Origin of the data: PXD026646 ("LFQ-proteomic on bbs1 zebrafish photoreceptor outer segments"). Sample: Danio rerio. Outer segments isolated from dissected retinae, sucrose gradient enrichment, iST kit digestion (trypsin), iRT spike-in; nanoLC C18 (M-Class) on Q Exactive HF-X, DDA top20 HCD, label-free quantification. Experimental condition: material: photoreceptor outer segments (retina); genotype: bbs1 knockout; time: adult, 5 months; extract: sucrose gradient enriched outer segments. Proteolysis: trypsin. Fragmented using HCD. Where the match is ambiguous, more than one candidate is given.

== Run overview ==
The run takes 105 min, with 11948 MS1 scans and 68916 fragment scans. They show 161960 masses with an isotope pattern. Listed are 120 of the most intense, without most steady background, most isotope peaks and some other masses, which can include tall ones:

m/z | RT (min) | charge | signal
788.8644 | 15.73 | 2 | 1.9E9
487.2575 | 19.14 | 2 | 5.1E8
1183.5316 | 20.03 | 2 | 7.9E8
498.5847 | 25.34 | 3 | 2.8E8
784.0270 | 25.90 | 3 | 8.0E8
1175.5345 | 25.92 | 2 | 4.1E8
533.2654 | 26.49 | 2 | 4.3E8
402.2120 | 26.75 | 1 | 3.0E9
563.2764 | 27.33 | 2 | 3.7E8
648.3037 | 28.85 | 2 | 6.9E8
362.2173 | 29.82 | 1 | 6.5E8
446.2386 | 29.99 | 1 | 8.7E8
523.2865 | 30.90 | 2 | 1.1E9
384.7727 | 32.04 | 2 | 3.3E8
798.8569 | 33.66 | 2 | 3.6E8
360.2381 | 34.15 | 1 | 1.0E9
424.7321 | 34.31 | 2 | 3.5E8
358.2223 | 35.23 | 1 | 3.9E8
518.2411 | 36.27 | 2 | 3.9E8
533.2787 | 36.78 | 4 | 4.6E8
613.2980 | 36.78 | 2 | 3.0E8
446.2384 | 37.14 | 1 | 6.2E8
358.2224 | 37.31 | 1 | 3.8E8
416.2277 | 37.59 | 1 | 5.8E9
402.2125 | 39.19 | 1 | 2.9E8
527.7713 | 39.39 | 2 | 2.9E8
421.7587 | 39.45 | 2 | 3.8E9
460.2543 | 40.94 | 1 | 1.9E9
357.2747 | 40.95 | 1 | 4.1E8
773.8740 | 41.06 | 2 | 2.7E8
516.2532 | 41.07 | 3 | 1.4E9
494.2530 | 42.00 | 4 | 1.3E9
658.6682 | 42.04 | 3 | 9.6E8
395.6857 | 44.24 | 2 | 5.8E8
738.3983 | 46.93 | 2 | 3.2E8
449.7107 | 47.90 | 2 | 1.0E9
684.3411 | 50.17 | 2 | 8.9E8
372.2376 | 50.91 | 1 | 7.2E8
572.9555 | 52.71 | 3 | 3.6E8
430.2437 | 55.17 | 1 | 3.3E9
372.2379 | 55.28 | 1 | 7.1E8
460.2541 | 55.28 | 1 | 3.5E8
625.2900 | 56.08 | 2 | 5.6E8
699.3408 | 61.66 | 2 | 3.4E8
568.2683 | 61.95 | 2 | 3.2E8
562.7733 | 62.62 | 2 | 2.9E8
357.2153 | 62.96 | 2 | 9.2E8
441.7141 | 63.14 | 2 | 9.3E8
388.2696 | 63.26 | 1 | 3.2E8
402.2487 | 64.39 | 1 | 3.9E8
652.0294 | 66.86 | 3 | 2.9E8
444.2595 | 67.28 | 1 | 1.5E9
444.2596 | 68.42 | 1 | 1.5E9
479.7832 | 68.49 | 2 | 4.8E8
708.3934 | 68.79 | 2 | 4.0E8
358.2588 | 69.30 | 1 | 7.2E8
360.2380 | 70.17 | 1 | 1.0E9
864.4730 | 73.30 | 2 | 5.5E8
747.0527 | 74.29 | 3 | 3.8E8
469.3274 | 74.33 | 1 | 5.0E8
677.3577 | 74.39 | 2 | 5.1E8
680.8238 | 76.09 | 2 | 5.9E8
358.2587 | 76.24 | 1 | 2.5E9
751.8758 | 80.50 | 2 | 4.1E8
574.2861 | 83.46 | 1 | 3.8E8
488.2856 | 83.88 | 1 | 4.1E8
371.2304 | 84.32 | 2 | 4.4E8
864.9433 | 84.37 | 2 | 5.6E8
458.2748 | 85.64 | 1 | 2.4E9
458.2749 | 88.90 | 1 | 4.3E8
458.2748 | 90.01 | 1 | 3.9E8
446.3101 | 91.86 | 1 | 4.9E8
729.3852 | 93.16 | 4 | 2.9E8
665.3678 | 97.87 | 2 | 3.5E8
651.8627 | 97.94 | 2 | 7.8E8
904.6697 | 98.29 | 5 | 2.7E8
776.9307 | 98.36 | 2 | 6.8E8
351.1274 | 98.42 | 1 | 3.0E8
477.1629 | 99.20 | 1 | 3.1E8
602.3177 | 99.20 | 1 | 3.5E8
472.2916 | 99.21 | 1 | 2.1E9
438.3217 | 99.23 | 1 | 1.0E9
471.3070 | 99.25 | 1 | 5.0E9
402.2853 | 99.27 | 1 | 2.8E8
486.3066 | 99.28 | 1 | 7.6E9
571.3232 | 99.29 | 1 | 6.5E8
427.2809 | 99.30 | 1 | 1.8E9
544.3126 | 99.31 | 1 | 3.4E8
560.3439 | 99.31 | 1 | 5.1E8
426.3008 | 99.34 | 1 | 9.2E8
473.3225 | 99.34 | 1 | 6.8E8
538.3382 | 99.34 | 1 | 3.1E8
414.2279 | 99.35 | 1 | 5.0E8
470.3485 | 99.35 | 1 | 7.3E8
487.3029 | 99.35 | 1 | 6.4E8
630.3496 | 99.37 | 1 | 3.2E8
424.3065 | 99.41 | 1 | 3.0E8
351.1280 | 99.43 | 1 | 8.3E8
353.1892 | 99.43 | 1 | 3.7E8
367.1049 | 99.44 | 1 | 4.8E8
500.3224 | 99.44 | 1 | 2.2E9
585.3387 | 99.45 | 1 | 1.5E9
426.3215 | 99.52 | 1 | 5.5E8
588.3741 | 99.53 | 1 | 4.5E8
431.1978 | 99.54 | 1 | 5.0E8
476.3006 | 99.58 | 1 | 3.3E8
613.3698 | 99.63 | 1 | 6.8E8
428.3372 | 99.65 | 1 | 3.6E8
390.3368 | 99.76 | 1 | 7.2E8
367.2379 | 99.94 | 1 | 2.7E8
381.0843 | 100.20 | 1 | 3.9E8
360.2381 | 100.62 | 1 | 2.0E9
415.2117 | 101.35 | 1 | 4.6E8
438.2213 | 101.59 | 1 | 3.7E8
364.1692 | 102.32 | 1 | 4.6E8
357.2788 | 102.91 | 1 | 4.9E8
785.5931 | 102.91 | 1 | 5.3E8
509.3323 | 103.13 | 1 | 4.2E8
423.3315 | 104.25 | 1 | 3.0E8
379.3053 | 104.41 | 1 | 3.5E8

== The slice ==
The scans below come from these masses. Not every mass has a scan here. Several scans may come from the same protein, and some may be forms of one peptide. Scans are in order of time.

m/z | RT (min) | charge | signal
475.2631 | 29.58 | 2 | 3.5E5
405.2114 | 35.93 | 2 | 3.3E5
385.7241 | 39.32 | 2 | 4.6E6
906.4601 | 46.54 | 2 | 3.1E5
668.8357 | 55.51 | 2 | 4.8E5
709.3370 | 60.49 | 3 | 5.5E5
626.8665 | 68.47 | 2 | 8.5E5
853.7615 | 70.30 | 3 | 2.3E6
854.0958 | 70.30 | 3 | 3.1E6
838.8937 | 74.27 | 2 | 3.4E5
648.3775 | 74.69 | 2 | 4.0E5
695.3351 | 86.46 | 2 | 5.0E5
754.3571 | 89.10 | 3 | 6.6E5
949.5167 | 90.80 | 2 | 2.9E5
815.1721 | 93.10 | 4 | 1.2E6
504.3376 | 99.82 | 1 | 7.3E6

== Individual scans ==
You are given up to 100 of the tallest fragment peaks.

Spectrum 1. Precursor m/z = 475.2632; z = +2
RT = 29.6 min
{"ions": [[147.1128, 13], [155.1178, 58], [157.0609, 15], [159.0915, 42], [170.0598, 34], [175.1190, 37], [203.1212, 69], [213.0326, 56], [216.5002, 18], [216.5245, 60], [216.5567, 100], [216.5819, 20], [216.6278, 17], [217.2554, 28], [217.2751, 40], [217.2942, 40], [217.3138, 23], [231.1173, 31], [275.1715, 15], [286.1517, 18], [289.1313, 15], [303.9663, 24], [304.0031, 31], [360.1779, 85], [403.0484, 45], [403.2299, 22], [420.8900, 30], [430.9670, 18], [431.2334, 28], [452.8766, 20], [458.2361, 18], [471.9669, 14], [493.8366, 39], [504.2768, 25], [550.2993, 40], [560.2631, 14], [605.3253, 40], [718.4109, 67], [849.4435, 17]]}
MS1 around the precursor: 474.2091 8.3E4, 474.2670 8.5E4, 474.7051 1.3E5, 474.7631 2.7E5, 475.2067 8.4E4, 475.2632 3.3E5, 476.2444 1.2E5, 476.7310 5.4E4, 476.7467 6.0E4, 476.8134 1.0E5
Proposed peptide: VMLTTAGGAK as its M+1 isotope
Probability correct: 0.99
From: Unconventional myosin-VI (myo6b, A0A8M1N1X8)
Ions assigned:
147.1128	y1
203.1212	a2
231.1173	b2
275.1715	y3
403.2299	y5
504.2768	y6
605.3253	y7
718.4109	y8
849.4435	y9

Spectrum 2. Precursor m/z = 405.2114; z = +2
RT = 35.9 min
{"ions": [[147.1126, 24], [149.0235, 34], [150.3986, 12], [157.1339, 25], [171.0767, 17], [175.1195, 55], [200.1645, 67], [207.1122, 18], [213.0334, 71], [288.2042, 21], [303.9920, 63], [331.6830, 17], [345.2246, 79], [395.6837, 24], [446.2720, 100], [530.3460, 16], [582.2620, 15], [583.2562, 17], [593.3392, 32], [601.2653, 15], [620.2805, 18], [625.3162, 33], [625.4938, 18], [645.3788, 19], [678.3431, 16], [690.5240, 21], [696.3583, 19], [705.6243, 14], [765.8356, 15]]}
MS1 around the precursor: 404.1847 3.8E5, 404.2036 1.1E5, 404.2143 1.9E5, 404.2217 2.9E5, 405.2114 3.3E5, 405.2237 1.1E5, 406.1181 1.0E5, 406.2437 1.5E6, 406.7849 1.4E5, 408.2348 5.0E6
Proposed peptide: ESFTGLR
Probability correct: 0.98
From: Trimethyllysine dioxygenase, mitochondrial (tmlhe, E7F0M9)
Ions assigned:
175.1195	y1
288.2042	y2
331.6830	y6-H2O^2+
345.2246	y3
446.2720	y4
593.3392	y5

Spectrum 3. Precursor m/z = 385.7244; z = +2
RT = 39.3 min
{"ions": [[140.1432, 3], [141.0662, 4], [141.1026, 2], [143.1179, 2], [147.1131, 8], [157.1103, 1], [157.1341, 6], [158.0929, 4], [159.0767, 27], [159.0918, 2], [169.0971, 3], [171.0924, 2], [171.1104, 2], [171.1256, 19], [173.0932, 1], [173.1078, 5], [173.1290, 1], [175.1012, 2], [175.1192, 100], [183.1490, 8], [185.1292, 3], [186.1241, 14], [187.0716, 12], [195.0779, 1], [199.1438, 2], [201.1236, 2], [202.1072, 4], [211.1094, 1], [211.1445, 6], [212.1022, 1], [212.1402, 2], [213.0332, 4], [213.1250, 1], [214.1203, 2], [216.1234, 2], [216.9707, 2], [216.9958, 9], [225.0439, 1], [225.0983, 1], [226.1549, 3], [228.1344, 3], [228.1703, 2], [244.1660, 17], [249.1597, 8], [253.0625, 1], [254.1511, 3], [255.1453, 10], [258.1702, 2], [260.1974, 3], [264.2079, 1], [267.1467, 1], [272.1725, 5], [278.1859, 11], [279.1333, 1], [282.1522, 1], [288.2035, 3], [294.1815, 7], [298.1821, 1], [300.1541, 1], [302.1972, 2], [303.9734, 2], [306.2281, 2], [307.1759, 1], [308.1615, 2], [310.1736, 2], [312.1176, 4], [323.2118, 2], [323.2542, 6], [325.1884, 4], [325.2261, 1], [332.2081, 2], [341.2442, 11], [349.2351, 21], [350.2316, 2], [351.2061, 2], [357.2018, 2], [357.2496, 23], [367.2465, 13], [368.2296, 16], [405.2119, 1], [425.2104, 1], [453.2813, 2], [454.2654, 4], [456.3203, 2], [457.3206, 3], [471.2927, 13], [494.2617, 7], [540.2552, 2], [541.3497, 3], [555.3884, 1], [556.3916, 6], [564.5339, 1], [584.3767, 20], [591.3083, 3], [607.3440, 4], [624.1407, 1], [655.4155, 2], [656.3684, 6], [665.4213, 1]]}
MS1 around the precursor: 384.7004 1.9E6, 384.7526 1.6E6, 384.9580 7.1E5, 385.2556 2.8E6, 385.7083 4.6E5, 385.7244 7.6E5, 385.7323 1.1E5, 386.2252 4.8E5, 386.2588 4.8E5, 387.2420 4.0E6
Proposed peptide: DALNPLK
Probability correct: 0.99
From: inorganic diphosphatase (ppa1a, Q6PC11)
Ions assigned:
147.1131	y1
159.0767	a2
187.0716	b2
260.1974	y2
300.1541	b3
325.1884	int(LNP)
357.2496	y3
453.2813	y4-H2O
454.2654	y4-NH3
471.2927	y4
584.3767	y5
655.4155	y6

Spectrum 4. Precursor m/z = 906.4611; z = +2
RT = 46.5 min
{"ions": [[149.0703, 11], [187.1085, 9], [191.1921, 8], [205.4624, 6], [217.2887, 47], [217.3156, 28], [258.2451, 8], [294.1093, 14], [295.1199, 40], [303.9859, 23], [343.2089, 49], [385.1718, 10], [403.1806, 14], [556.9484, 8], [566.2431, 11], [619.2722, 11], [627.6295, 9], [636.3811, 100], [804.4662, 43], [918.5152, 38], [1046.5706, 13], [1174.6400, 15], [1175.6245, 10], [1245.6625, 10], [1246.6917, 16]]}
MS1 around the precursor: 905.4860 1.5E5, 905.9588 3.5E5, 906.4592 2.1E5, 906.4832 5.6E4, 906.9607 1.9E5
Proposed peptide: SVTDYAQQNPAPPVPAR as its M+1 isotope
Probability correct: 0.99
From: Unconventional myosin-VI (myo6b, A0A8M1N1X8)
Ions assigned:
187.1085	b2
343.2089	y3
385.1718	b4-H2O
403.1806	b4
566.2431	b5
619.2722	b6-H2O
636.3811	y6
804.4662	y8
918.5152	y9
1046.5706	y10
1174.6400	y11
1245.6625	y12

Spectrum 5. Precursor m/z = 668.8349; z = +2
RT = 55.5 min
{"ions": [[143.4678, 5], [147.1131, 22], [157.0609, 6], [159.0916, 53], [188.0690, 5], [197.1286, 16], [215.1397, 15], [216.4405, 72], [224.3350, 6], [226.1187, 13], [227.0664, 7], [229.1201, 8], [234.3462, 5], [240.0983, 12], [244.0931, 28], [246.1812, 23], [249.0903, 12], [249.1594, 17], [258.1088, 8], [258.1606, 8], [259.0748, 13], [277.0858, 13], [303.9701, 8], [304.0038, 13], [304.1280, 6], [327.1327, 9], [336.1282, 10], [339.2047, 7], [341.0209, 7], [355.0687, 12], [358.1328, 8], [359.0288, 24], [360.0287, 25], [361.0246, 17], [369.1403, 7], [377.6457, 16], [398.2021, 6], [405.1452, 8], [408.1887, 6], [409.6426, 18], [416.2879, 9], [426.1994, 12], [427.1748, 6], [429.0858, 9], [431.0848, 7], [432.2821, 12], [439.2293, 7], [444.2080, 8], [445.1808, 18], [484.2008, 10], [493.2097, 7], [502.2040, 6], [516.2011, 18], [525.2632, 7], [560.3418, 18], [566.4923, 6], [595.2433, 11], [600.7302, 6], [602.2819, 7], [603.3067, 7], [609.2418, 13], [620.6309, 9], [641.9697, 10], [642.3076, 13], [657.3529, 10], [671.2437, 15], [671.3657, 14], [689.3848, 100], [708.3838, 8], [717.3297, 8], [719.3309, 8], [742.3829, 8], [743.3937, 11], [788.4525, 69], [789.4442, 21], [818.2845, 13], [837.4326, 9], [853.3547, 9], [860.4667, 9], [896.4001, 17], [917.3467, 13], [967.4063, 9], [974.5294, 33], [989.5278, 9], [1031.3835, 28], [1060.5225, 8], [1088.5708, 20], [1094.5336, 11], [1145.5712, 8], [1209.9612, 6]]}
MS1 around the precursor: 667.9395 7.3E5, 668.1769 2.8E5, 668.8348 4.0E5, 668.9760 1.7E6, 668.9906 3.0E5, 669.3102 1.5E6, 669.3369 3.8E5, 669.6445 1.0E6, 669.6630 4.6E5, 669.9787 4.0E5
Proposed peptide: EIEQEYEGLVK
Probability correct: 0.90
From: Unconventional myosin-VI (myo6b, A0A8M1N1X8)
Ions assigned:
147.1131	y1
215.1397	a2
246.1812	y2
416.2879	y4
708.3838	y6
837.4326	y7
1094.5336	y9
Likely co-fragmented peptide: M(ox)EQEHM(ox)VNWVEQSVVK, 3+, precursor 668.97. Ions: b2 277.0858, b3 405.1452, y4 432.2821, y5 560.3418, b5 671.2437, y6 689.3848, y7 788.4525, b6 818.2845, b7 917.3467, y8 974.5294, y9 1088.5708

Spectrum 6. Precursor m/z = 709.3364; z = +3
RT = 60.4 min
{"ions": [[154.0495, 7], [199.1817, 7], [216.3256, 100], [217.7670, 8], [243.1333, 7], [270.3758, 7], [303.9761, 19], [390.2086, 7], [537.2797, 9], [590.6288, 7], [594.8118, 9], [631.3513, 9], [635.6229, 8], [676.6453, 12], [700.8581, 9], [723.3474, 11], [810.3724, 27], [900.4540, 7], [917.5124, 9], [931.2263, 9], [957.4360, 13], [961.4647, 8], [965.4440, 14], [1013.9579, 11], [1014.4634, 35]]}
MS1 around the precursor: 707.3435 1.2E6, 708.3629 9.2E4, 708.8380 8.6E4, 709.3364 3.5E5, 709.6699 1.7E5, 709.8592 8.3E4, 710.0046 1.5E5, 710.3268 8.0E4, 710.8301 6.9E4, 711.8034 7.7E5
Proposed peptide: VPDGKPENQFGFSGEFQSR
Probability correct: 0.90
From: inorganic diphosphatase (ppa1a, Q6PC11)
Ions assigned:
390.2086	y3
537.2797	y4
723.3474	y6
810.3724	y7
957.4360	y8
965.4440	y17^2+
1013.9579	y18^2+
1014.4634	y9

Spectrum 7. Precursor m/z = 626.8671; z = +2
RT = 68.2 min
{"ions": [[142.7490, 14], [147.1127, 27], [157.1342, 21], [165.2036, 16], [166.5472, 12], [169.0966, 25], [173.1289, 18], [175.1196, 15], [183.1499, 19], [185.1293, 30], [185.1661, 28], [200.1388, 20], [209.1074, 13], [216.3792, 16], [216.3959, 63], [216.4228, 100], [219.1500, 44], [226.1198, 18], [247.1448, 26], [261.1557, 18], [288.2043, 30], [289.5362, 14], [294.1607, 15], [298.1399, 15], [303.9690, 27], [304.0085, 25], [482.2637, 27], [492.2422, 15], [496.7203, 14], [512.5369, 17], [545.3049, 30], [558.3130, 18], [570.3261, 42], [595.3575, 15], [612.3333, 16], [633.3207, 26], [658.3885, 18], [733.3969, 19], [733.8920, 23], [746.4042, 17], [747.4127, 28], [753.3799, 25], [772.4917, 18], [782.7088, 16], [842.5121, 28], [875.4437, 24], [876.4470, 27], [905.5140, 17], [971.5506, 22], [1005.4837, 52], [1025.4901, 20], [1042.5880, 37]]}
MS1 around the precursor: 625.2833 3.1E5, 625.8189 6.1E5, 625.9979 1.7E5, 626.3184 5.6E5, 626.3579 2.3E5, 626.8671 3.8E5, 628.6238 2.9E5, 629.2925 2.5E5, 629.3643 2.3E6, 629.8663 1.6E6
Proposed peptide: LPAEALLGQVNK
Probability correct: 0.99
From: Long-chain specific acyl-CoA dehydrogenase, mitochondrial (acadl, Q7ZYX3)
Ions assigned:
147.1127	y1
183.1499	a2
261.1557	y2
298.1399	int(PAE)
482.2637	b5
545.3049	y5
570.3261	y11^2+
658.3885	y6
842.5121	y8
971.5506	y9
1042.5880	y10

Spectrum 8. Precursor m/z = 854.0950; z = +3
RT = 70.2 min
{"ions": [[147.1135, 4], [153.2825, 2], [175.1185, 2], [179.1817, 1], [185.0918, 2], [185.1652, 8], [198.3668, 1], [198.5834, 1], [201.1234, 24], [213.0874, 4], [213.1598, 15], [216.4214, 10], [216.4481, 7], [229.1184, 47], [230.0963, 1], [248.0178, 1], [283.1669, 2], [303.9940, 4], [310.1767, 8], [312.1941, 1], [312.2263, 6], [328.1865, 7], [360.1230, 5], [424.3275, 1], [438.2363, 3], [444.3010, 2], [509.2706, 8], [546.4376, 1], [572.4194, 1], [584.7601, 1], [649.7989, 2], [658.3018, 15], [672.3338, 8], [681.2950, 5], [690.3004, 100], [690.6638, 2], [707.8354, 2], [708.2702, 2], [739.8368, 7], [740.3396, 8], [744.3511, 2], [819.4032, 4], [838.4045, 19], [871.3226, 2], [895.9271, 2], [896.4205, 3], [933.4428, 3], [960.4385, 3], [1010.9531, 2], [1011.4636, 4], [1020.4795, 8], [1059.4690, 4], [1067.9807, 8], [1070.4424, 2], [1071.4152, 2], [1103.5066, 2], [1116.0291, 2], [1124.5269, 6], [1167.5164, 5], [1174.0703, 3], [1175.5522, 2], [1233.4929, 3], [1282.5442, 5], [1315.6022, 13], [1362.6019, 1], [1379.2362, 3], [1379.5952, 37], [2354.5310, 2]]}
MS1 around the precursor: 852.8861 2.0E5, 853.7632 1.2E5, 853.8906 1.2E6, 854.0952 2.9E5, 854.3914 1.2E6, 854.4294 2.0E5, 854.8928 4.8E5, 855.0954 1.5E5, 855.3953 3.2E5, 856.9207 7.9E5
Proposed peptide: VLVINTEDPEAGQYNDIEDIRR as its M+1 isotope
Probability correct: 0.90
From: inorganic diphosphatase (ppa1a, Q6PC11)
Ions assigned:
175.1185	y1
185.1652	a2
213.1598	b2
312.2263	b3
444.3010	y3
838.4045	y14^2+
895.9271	y15^2+
960.4385	y16^2+
1010.9531	y17^2+
1011.4636	y17^2+ isotope
1059.4690	y18-NH3^2+
1067.9807	y18^2+
1116.0291	y19-NH3^2+
1124.5269	y19^2+
1174.0703	y20^2+

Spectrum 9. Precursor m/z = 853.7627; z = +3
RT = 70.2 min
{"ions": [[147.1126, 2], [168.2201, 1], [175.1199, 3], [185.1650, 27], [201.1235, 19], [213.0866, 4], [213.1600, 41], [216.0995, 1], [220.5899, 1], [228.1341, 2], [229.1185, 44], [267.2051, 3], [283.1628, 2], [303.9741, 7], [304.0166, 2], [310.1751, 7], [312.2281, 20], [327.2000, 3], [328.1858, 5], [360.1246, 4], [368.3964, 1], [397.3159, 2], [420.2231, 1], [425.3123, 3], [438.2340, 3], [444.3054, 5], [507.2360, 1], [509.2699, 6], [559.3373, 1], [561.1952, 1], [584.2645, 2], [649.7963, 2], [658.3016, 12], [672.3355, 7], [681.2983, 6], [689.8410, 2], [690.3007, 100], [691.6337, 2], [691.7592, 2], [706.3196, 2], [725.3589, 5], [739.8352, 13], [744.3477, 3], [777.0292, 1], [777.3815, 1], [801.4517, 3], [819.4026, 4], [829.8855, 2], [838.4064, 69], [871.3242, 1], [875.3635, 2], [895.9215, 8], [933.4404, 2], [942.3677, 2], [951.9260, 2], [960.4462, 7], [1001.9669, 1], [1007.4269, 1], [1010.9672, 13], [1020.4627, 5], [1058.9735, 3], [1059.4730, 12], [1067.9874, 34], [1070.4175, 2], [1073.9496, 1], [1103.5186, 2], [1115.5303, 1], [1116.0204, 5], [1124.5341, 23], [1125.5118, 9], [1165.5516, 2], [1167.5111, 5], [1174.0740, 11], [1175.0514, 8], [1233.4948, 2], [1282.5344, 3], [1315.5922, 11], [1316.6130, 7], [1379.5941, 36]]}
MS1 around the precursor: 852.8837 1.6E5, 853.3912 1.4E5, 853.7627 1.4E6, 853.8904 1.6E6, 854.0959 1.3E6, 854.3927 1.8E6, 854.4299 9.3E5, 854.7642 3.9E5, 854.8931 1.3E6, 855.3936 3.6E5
Proposed peptide: VLVINTEDPEAGQYNDIEDIRR
Probability correct: 0.99
From: inorganic diphosphatase (ppa1a, Q6PC11)
Ions assigned:
175.1199	y1
185.1650	a2
213.0866	int(DP)
213.1600	b2
216.0995	int(NT)
228.1341	int(IN)
312.2281	b3
397.3159	a4
425.3123	b4
444.3054	y3
559.3373	y4
689.8410	y11^2+
725.3589	y12^2+
801.4517	y6
829.8855	y14-NH3^2+
838.4064	y14^2+
895.9215	y15^2+
951.9260	y16-NH3^2+
960.4462	y16^2+
1001.9669	y17-H2O^2+
1010.9672	y17^2+
1058.9735	y18-H2O^2+
1059.4730	y18-NH3^2+
1067.9874	y18^2+
1115.5303	y19-H2O^2+
1116.0204	y19-NH3^2+
1124.5341	y19^2+
1165.5516	y20-NH3^2+
1174.0740	y20^2+
Likely co-fragmented peptide: DLVPDM(ox)SNFYAQYK, 2+, precursor 853.89. Ions: y1 147.1126, b2 229.1185, y2 310.1751, b3 328.1858, y3 438.2340, y4 509.2699, y5 672.3355, y6 819.4026, y9 1167.5111, y11 1379.5941

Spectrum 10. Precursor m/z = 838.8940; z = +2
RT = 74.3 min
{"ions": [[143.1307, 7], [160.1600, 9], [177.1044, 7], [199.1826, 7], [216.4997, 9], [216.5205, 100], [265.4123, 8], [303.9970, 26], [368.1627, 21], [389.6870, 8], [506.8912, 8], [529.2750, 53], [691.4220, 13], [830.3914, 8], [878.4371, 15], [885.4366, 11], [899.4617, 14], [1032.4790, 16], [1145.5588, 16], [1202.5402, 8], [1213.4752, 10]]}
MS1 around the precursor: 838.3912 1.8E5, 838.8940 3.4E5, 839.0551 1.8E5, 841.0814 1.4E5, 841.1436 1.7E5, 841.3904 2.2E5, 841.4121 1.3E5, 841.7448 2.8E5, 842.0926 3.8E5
Proposed peptide: GFYYLM(ox)NELPQER as its M+1 isotope
Probability correct: 0.90
From: Long-chain specific acyl-CoA dehydrogenase, mitochondrial (acadl, Q7ZYX3)
Ions assigned:
177.1044	a2
368.1627	b3
529.2750	y4
885.4366	y7
1032.4790	y8
1145.5588	y9

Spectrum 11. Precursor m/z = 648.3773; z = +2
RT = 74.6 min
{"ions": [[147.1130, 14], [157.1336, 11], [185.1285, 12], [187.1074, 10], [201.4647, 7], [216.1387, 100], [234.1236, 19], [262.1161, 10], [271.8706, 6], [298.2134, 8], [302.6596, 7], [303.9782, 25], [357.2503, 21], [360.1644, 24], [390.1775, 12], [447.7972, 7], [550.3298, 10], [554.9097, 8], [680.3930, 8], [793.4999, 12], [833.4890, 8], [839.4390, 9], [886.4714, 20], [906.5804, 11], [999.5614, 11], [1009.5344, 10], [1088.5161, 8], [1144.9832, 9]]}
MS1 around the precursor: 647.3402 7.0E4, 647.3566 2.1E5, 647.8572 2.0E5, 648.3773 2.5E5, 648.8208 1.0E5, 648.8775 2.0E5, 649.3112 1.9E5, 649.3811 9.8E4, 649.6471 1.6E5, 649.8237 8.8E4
Proposed peptide: NFQLLSHVPIK
Probability correct: 0.99
From: Trimethyllysine dioxygenase, mitochondrial (tmlhe, E7F0M9)
Ions assigned:
147.1130	y1
234.1236	a2
262.1161	b2
357.2503	y3
390.1775	b3
793.4999	y7
906.5804	y8

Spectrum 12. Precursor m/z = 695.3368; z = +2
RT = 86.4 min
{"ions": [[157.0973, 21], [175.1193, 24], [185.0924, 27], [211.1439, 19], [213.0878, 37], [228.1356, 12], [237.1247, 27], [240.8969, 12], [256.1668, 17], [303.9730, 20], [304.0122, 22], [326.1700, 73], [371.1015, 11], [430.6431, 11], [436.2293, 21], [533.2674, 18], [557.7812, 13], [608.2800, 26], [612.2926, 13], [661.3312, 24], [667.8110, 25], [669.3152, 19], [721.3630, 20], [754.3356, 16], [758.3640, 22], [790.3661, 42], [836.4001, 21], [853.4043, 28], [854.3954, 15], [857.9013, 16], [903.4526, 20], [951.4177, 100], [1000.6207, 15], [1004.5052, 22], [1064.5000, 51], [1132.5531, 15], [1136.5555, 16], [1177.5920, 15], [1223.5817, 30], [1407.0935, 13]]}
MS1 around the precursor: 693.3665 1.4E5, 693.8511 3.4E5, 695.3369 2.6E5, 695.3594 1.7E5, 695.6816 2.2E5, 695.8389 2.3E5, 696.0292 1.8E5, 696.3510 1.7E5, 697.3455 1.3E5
Proposed peptide: DPLLDDLGDFNR
Probability correct: 0.99
From: Unconventional myosin-VI (myo6b, A0A8M1N1X8)
Ions assigned:
175.1193	y1
185.0924	a2
211.1439	int(PL)
213.0878	b2
326.1700	b3
436.2293	y3
608.2800	y5
669.3152	b6
721.3630	y6
836.4001	y7
951.4177	y8
1064.5000	y9
1177.5920	y10

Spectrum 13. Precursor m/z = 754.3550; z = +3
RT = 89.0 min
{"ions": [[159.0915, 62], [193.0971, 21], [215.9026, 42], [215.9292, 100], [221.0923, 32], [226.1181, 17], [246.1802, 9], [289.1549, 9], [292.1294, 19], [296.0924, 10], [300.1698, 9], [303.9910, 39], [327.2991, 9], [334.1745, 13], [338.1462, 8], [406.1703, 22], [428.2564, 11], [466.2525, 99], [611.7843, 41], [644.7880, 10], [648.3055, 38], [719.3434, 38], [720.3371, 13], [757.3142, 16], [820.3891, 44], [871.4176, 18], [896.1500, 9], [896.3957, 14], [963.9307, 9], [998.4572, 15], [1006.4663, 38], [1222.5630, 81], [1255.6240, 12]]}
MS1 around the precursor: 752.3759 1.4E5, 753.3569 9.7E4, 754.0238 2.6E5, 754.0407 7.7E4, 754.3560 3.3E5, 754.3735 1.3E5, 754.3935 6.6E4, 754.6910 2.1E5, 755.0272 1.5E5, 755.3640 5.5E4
Proposed peptide: GYIWNYGAIPQTWEDPGHR as its M+1 isotope
Probability correct: 0.50
Next best: GYIWN(deam)YGAIPQTWEDPGHR, 0.30
The extra dalton could be deamidation or an isotope peak.
From: inorganic diphosphatase (ppa1a, Q6PC11), if the peptide is right
Ions assigned (best match):
159.0915	imm(W)
193.0971	a2
221.0923	b2
226.1181	int(PQ)
292.1294	int(YGA)
300.1698	int(IW)
334.1745	b3
406.1703	int(NYGA)
466.2525	y4
611.7843	y10^2+
757.3142	int(PQTWED)
896.3957	y7
1222.5630	y10

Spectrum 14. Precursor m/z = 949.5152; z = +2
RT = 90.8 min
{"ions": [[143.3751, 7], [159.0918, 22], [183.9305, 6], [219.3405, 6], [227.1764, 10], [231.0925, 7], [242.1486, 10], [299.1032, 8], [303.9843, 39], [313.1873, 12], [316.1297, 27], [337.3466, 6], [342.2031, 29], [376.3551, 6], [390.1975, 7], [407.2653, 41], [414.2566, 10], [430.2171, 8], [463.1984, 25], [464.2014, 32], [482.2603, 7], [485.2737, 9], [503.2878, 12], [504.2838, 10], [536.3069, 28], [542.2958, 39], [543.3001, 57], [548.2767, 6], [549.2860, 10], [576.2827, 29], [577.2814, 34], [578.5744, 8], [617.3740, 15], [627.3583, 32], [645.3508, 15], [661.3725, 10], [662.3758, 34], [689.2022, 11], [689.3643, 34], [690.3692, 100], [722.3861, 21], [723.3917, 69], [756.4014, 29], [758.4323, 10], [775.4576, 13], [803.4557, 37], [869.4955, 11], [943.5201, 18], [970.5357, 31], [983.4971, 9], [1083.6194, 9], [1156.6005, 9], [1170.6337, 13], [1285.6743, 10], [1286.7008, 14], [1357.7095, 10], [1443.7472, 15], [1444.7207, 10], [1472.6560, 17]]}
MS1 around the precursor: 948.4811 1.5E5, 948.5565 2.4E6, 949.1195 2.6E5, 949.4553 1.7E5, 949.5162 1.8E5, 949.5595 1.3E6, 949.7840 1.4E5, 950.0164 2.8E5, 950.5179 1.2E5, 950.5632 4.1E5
Proposed peptide: IIDISADSLTIEPLNQR
Probability correct: 0.99
From: a variant or close relative of Unconventional myosin-VI (myo6b, A0A8M1N1X8)
Ions assigned:
227.1764	b2
342.2031	b3
627.3583	y5
722.3861	y13^2+
756.4014	y6
869.4955	y7
970.5357	y8
1083.6194	y9
1285.6743	y11
1443.7472	y13

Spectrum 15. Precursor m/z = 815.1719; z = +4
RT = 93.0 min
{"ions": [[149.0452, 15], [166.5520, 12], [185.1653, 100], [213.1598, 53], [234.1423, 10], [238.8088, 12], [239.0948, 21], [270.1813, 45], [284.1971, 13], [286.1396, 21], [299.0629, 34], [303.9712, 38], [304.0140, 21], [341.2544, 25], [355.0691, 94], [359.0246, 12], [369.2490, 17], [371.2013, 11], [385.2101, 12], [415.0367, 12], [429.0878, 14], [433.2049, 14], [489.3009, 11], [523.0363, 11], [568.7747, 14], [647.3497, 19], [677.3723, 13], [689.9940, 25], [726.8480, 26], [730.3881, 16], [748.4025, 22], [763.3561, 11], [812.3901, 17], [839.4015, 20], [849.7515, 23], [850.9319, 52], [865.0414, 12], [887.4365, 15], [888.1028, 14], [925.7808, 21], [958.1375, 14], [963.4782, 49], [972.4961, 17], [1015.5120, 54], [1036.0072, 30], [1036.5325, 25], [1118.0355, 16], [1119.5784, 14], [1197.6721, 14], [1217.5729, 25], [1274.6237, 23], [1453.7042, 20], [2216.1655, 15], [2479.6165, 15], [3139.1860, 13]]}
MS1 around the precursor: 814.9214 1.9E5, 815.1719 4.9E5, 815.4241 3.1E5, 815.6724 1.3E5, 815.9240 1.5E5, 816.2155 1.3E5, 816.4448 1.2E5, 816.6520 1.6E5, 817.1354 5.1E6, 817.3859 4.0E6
Proposed peptide: LVGVLDILDEENRLPQPSDQHFAEAVHSK as its M+1 isotope
Probability correct: 0.90
From: Unconventional myosin-VI (myo6b, A0A8M1N1X8)
Ions assigned:
185.1653	a2
213.1598	b2
234.1423	y2
270.1813	b3
341.2544	a4
369.2490	b4
371.2013	y3
385.2101	int(GVLD)
568.7747	y10-NH3^2+
726.8480	y13^2+
839.4015	y15^2+
849.7515	y22^3+
887.4365	y23^3+
925.7808	y24^3+
963.4782	y25^3+
1015.5120	y27^3+
1217.5729	y21^2+

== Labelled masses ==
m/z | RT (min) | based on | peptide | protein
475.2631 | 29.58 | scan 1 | VMLTTAGGAK as its M+1 isotope | myo6b
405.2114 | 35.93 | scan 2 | ESFTGLR | tmlhe
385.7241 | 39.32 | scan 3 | DALNPLK | ppa1a
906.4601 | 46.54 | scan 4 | SVTDYAQQNPAPPVPAR as its M+1 isotope | myo6b
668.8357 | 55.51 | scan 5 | EIEQEYEGLVK | myo6b
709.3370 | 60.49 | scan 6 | VPDGKPENQFGFSGEFQSR | ppa1a
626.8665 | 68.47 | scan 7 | LPAEALLGQVNK | acadl
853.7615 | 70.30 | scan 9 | VLVINTEDPEAGQYNDIEDIRR | ppa1a
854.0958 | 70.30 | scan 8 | VLVINTEDPEAGQYNDIEDIRR as its M+1 isotope | ppa1a
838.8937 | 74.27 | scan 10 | GFYYLM(ox)NELPQER as its M+1 isotope | acadl
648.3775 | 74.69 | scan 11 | NFQLLSHVPIK | tmlhe
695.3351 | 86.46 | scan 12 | DPLLDDLGDFNR | myo6b
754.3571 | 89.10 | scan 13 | GYIWNYGAIPQTWEDPGHR as its M+1 isotope (uncertain) | ppa1a, if the peptide is right
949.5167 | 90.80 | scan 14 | IIDISADSLTIEPLNQR | a variant or close relative of myo6b
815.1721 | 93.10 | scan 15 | LVGVLDILDEENRLPQPSDQHFAEAVHSK as its M+1 isotope | myo6b
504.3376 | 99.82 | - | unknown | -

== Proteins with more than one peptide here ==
- Scans 1, 4, 5, 12, 14 and 15: 6 peptides of Unconventional myosin-VI (myo6b, A0A8M1N1X8) or of its close relatives.
- Scans 2 and 11: 2 peptides of Trimethyllysine dioxygenase, mitochondrial (tmlhe, E7F0M9). These scans cover residues 277-287 and 381-387 of its 410 residues.
- Scans 3, 6, 8 and 9: 3 peptides of inorganic diphosphatase (ppa1a, Q6PC11). These scans cover residues 65-71, 157-178 and 196-214 of its 289 residues. Scan 13 may belong here too.
- Scans 7 and 10: 2 peptides of Long-chain specific acyl-CoA dehydrogenase, mitochondrial (acadl, Q7ZYX3). These scans cover residues 280-304 of its 442 residues.